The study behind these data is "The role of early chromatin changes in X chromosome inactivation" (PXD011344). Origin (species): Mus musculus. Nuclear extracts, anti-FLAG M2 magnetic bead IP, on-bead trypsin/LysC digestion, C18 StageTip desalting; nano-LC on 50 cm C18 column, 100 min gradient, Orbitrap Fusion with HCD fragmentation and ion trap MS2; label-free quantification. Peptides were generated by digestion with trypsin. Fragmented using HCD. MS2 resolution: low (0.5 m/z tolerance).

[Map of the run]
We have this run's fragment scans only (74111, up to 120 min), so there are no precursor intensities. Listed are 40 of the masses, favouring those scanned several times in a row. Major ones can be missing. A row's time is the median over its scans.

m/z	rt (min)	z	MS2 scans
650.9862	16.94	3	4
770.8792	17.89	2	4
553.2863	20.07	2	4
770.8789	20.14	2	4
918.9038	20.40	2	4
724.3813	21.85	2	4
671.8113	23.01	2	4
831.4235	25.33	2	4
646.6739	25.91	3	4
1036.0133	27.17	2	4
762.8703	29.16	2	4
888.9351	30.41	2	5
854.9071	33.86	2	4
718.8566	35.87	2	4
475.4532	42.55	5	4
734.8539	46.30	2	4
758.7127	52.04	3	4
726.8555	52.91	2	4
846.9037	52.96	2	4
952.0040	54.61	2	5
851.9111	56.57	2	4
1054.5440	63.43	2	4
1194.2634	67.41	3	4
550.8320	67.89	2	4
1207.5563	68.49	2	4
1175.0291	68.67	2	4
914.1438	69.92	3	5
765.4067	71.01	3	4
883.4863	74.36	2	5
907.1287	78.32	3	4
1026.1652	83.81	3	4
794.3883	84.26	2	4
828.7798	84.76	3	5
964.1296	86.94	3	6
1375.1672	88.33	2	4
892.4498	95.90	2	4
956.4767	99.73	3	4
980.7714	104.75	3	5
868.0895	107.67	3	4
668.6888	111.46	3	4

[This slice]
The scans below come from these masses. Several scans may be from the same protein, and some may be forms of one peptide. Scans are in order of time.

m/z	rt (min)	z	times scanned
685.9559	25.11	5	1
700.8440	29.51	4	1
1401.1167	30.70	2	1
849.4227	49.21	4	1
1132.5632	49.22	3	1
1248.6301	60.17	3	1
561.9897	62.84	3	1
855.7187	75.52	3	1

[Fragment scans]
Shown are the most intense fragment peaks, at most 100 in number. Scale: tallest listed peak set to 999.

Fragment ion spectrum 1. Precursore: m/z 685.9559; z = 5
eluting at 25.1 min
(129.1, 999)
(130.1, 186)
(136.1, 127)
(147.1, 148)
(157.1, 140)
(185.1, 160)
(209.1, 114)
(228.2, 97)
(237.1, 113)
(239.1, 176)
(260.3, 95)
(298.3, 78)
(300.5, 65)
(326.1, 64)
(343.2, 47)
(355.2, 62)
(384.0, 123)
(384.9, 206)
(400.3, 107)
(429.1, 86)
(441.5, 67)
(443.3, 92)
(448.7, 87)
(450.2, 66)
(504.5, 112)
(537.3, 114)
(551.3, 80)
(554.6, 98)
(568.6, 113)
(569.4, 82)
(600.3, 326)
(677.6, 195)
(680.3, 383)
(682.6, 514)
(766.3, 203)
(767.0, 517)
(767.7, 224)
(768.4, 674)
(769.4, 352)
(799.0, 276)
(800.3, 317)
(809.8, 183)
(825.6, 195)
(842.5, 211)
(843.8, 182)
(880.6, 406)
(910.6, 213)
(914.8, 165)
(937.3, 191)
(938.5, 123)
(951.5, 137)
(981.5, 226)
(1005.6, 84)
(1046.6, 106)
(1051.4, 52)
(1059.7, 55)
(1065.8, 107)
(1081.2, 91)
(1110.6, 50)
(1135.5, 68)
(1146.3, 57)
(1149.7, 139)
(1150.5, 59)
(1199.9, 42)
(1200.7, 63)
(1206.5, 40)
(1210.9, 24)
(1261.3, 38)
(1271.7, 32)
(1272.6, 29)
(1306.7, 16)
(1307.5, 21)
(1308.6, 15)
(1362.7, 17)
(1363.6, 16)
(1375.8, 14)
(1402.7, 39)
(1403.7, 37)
First choice: HTATSAMLSVKPAGPEAPRPTPEAMKPAPNNQK selected as M+1
Chance of being right: 0.98
Peak annotations:
- 147.1: y1+
- 600.3: y5+
- 768.4: y7+
- 384.9: y7++
- 448.7: y8++
- 1065.8: y20++
- 1149.7: y22++
- 767.0: y22+++
- 809.8: y23+++
- 842.5: y24+++
- 1005.6: y29+++
- 239.1: b2+
- 825.6: b17++
- 1199.9: b24++
- 800.3: b24+++
- 129.1: y1-H2O+
- 551.3: b6-H2O+
- 981.5: b10-H2O+
- 1110.6: b11-NH3+
- 1206.5: b12-H2O+
- 769.4: y7+ M+1

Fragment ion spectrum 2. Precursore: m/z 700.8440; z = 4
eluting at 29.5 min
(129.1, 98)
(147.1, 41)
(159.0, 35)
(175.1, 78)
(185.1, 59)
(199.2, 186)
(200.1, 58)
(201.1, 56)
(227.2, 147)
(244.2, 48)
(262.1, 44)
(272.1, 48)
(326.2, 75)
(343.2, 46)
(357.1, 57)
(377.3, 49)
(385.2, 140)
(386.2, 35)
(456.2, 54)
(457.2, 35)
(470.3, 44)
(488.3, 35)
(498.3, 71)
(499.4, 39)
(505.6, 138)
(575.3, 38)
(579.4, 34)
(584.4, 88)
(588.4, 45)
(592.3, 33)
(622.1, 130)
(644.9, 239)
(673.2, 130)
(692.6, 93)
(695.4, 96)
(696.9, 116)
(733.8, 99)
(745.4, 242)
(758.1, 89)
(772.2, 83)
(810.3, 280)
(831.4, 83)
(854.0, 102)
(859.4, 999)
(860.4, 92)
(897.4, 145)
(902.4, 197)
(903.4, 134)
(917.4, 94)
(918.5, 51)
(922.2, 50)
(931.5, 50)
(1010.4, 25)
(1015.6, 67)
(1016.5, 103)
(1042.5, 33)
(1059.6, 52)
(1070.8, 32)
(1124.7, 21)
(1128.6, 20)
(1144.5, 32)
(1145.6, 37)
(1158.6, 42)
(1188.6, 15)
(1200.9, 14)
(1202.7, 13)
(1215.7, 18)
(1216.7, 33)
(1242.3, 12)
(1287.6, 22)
First choice: QLVGLNM(+15.99)DPVVCVEVGDDKKYTSM(+15.99)K
Chance of being right: 0.80
Could also be: anything else (0.20)
Peak annotations:
- 147.1: y1+
- 1016.5: y8+
- 1188.6: y10+
- 1287.6: y11+
- 810.3: y14++
- 859.4: y15++
- 1145.6: y20++
- 854.0: y23+++
- 772.2: b7+
- 692.6: b13++
- 129.1: y1-H2O+

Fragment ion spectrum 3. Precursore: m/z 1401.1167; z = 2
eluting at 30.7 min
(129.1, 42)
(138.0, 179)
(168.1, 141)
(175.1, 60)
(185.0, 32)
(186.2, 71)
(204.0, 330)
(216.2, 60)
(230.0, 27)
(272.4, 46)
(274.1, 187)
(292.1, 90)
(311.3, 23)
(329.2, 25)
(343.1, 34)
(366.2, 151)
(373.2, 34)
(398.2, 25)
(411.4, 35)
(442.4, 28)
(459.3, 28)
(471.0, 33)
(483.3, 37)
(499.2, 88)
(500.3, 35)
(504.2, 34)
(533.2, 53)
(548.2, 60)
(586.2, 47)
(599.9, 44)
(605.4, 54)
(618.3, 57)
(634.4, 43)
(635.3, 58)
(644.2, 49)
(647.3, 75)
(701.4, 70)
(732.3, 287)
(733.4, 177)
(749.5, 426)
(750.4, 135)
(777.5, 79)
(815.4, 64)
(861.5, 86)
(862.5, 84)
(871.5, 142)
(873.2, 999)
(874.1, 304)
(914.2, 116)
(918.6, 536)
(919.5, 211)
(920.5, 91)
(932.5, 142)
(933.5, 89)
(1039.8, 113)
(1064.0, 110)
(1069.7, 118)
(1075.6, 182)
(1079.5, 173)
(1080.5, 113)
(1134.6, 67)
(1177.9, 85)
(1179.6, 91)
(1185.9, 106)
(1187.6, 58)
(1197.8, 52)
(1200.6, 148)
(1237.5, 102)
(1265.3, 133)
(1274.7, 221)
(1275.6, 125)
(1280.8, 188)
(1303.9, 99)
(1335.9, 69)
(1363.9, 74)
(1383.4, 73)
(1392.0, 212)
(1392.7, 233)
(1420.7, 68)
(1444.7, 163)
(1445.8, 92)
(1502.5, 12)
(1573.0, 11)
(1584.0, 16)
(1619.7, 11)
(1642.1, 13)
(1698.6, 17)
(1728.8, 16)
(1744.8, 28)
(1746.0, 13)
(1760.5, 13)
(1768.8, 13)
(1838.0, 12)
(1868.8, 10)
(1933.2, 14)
First choice: SQTDTEGNVTAESSSAGVSMEPSHYTK selected as M+1
Chance of being right: 0.90
Peak annotations:
- 411.4: y3+
- 548.2: y4+
- 635.3: y5+
- 732.3: y6+
- 861.5: y7+
- 1079.5: y9+
- 1134.6: y22++
- 216.2: b2+
- 533.2: b5+
- 932.5: b9+
- 129.1: y1-H2O+
- 230.0: y2-H2O+
- 618.3: y5-NH3+
- 644.2: b6-H2O+
- 701.4: b7-H2O+
- 815.4: b8-H2O+
- 914.2: b9-H2O+
- 634.4: a6+
- 733.4: y6+ M+1
- 933.5: b9+ M+1
- 1080.5: y9+ M+1

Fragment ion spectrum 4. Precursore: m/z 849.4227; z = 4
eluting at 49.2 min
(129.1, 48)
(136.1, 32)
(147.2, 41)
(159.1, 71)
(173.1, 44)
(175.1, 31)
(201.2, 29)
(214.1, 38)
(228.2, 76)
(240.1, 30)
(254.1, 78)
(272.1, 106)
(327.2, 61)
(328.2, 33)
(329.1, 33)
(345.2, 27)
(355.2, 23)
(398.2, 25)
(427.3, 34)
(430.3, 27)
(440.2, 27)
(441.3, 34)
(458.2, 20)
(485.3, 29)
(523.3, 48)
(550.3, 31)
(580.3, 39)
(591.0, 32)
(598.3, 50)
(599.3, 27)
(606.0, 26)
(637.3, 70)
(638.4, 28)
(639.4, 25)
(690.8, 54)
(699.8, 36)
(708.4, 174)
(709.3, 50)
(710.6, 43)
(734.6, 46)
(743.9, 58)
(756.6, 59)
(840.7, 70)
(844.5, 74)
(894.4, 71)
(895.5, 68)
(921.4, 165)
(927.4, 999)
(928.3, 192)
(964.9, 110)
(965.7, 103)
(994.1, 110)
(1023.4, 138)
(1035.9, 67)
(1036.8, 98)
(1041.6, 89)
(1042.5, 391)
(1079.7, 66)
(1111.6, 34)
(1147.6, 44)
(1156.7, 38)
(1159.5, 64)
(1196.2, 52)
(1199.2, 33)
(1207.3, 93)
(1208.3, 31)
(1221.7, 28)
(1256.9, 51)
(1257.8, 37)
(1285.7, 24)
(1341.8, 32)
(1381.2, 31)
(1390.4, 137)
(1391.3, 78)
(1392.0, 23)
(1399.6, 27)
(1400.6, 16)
First choice: ASLGSSLPGLVNQTDKEKGISSDSESVASCNSVK
Chance of being right: 0.99
Peak annotations:
- 147.2: y1+
- 550.3: y5+
- 637.3: y6+
- 708.4: y7+
- 894.4: y9+
- 1023.4: y10+
- 1399.6: y14+
- 1207.3: y23++
- 1341.8: y26++
- 1390.4: y27++
- 927.4: y27+++
- 964.9: y28+++
- 994.1: y29+++
- 159.1: b2+
- 272.1: b3+
- 1042.5: b21++
- 129.1: y1-H2O+
- 228.2: y2-H2O+
- 254.1: b3-H2O+
- 398.2: b5-H2O+
- 485.3: b6-H2O+
- 598.3: b7-H2O+
- 921.4: y27-H2O+++ or y27-NH3+++
- 638.4: y6+ M+1
- 709.3: y7+ M+1
- 1400.6: y14+ M+1

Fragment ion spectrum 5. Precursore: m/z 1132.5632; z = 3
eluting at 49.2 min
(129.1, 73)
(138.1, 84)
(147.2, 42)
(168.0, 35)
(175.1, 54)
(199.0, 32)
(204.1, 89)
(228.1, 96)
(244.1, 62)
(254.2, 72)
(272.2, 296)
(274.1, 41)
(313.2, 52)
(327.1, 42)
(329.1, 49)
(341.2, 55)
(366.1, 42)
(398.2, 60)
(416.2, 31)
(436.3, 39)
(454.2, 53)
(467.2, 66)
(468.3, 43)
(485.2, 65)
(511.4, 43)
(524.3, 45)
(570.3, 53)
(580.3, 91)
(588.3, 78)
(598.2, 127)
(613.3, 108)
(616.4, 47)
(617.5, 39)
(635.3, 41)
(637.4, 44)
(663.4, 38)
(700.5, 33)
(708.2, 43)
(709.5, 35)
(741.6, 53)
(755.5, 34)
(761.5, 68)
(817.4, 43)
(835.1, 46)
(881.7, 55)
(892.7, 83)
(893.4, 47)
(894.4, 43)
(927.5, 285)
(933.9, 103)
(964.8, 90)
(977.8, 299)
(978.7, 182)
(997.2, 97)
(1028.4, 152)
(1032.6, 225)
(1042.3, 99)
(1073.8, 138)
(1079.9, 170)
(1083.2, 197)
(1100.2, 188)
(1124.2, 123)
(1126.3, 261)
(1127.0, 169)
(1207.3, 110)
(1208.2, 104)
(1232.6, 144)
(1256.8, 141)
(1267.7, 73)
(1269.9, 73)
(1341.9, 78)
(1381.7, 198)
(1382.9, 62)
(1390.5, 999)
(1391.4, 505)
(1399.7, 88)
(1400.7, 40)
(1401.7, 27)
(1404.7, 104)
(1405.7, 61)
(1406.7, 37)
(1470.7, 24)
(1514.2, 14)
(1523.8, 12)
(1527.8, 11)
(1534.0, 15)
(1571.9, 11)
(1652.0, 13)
First choice: ASLGSSLPGLVNQTDKEKGISSDSESVASCNSVK selected as M+1
Chance of being right: 0.90
Peak annotations:
- 147.2: y1+
- 637.4: y6+
- 708.2: y7+
- 1399.7: y14+
- 700.5: y14++
- 1207.3: y23++
- 1256.8: y24++
- 1341.9: y26++
- 1390.5: y27++
- 927.5: y27+++
- 1079.9: y32+++
- 272.2: b3+
- 329.1: b4+
- 416.2: b5+
- 616.4: b7+
- 1042.3: b21++
- 129.1: y1-H2O+
- 228.1: y2-H2O+
- 254.2: b3-H2O+
- 398.2: b5-H2O+
- 485.2: b6-H2O+
- 598.2: b7-H2O+
- 244.1: a3+
- 588.3: a7+
- 964.8: y28+++ or b11-H2O+
- 1126.3: prec-H2O+++
- 1400.7: y14+ M+1

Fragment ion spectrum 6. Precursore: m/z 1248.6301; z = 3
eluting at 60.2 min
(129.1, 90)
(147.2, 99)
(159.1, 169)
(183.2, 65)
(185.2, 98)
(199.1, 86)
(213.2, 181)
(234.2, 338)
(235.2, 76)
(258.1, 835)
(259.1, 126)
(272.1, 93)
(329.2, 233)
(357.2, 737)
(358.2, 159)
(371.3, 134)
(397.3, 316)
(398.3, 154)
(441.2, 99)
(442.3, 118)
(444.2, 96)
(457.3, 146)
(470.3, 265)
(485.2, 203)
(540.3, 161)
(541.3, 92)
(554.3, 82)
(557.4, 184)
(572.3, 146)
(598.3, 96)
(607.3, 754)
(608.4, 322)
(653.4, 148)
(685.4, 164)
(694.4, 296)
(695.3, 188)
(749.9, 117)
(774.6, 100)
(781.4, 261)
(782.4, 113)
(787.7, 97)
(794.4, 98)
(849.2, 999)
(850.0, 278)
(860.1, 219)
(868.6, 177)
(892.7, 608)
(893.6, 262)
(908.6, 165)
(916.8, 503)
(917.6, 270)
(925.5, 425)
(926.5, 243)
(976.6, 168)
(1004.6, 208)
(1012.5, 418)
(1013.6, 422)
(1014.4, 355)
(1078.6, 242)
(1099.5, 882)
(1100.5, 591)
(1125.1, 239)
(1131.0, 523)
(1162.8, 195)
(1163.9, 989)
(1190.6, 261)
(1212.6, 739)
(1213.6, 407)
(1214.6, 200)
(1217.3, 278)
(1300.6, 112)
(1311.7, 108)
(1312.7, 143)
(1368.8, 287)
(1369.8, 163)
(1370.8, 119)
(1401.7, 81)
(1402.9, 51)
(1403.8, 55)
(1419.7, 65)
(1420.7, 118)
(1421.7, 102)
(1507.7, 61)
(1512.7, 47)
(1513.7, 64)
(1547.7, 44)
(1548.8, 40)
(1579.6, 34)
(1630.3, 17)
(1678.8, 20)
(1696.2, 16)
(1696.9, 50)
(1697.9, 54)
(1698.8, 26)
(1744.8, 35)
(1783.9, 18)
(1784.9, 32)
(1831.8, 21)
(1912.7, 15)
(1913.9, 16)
First choice: SAVVISNPHATLTQQGNLESPSGSGVLSSGSSSPLYSK
Chance of being right: 0.99
Peak annotations:
- 147.2: y1+
- 234.2: y2+
- 397.3: y3+
- 199.1: y3++
- 607.3: y5+
- 694.4: y6+
- 781.4: y7+
- 868.6: y8+
- 925.5: y9+
- 1012.5: y10+
- 1099.5: y11+
- 1212.6: y12+
- 1311.7: y13+
- 1368.8: y14+
- 1512.7: y16+
- 1696.9: y18+
- 849.2: y18++
- 1783.9: y19+
- 892.7: y19++
- 1013.6: y21++
- 159.1: b2+
- 258.1: b3+
- 357.2: b4+
- 470.3: b5+
- 557.4: b6+
- 976.6: b10+
- 1190.6: b12+
- 1419.7: b14+
- 1547.7: b15+
- 774.6: b15++
- 860.1: b17++
- 1831.8: b18+
- 916.8: b18++
- 1217.3: b25++
- 129.1: y1-H2O+
- 1678.8: y18-H2O+
- 1004.6: y21-H2O++
- 653.4: b7-H2O+
- 329.2: a4+
- 358.2: b4+ M+1
- 608.4: y5+ M+1
- 782.4: y7+ M+1
- 926.5: y9+ M+1
- 1100.5: y11+ M+1
- 1213.6: y12+ M+1
- 1369.8: y14+ M+1
- 1548.8: b15+ M+1
- 1697.9: y18+ M+1

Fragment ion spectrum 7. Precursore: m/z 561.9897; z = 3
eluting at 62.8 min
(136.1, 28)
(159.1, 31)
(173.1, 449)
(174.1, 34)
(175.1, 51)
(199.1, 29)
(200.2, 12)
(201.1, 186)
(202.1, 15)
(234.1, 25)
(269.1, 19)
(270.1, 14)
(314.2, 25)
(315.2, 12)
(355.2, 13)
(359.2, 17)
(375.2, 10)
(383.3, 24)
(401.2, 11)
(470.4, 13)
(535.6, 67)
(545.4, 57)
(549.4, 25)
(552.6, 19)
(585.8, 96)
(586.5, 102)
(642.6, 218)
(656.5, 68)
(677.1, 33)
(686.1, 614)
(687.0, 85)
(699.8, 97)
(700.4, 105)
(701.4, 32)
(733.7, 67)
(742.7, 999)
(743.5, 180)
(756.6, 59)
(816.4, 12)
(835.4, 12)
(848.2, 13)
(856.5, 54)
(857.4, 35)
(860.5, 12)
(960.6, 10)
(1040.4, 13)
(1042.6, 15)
First choice: SILSLTGRPTPLSWR
Chance of being right: 0.99
Peak annotations:
- 175.1: y1+
- 856.5: y7+
- 535.6: y9++
- 585.8: y10++
- 642.6: y11++
- 686.1: y12++
- 742.7: y13++
- 201.1: b2+
- 314.2: b3+
- 383.3: b4-H2O+
- 173.1: a2+
- 159.1: imm. W
- 857.4: y7+ M+1

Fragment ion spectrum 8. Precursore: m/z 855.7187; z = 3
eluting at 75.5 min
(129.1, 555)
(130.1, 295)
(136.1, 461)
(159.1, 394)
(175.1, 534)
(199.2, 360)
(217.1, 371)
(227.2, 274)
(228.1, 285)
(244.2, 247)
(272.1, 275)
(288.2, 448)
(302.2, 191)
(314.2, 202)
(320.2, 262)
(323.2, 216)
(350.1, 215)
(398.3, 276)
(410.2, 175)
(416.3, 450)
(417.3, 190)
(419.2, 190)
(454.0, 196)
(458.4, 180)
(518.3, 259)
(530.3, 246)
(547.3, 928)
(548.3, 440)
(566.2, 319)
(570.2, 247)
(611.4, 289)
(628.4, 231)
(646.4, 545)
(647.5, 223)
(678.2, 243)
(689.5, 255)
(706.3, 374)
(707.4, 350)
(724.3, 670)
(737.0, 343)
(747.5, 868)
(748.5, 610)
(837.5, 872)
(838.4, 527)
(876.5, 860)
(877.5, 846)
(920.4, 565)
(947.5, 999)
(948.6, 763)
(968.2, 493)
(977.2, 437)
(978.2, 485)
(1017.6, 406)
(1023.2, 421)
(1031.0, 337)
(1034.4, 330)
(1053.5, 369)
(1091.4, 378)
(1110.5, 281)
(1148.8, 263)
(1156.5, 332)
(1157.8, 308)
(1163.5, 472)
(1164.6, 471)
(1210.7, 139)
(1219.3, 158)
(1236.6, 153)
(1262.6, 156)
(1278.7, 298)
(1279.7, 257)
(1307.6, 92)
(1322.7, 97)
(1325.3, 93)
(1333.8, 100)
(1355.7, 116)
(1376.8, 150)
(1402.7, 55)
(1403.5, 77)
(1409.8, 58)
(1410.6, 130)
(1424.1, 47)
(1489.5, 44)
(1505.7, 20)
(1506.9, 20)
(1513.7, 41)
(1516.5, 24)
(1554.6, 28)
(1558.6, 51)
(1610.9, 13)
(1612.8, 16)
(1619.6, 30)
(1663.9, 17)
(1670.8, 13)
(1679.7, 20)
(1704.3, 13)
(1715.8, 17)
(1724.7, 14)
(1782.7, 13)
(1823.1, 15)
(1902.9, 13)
First choice: NAHSNSLISECMDSEAETVMQLR
Chance of being right: 0.99
Peak annotations:
- 175.1: y1+
- 288.2: y2+
- 416.3: y3+
- 547.3: y4+
- 646.4: y5+
- 747.5: y6+
- 876.5: y7+
- 947.5: y8+
- 1163.5: y10+
- 1278.7: y11+
- 1409.8: y12+
- 978.2: y17++
- 323.2: b3+
- 410.2: b4+
- 611.4: b6+
- 724.3: b7+
- 837.5: b8+
- 419.2: b8++
- 1053.5: b10+
- 1156.5: b11+
- 1402.7: b13+
- 1489.5: b14+
- 398.3: y3-H2O+
- 628.4: y5-H2O+
- 706.3: b7-H2O+
- 548.3: y4+ M+1
- 647.5: y5+ M+1
- 838.4: b8+ M+1
- 948.6: y8+ M+1
- 1279.7: y11+ M+1

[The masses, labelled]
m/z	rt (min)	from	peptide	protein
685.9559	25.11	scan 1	HTATSAMLSVKPAGPEAPRPTPEAMKPAPNNQK selected as M+1	Nav2
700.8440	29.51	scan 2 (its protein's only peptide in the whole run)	QLVGLNM(+15.99)DPVVCVEVGDDKKYTSM(+15.99)K (uncertain)	Otof, if the peptide is right (rests on one peptide)
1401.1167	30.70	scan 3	SQTDTEGNVTAESSSAGVSMEPSHYTK selected as M+1	Nav2
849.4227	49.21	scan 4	ASLGSSLPGLVNQTDKEKGISSDSESVASCNSVK	Nav2
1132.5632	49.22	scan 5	ASLGSSLPGLVNQTDKEKGISSDSESVASCNSVK selected as M+1	Nav2
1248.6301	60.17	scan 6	SAVVISNPHATLTQQGNLESPSGSGVLSSGSSSPLYSK	Nav2
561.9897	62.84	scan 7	SILSLTGRPTPLSWR	Nav2
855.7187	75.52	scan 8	NAHSNSLISECMDSEAETVMQLR	Nav2

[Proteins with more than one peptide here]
- Scans 1, 3, 4, 5, 6, 7 and 8: 6 peptides of Neuron navigator 2 (Nav2, V9GXT3). These scans cover residues 308-340, 624-650, 714-728, 1180-1213, 1263-1300 and 1769-1791 of its 2371 residues.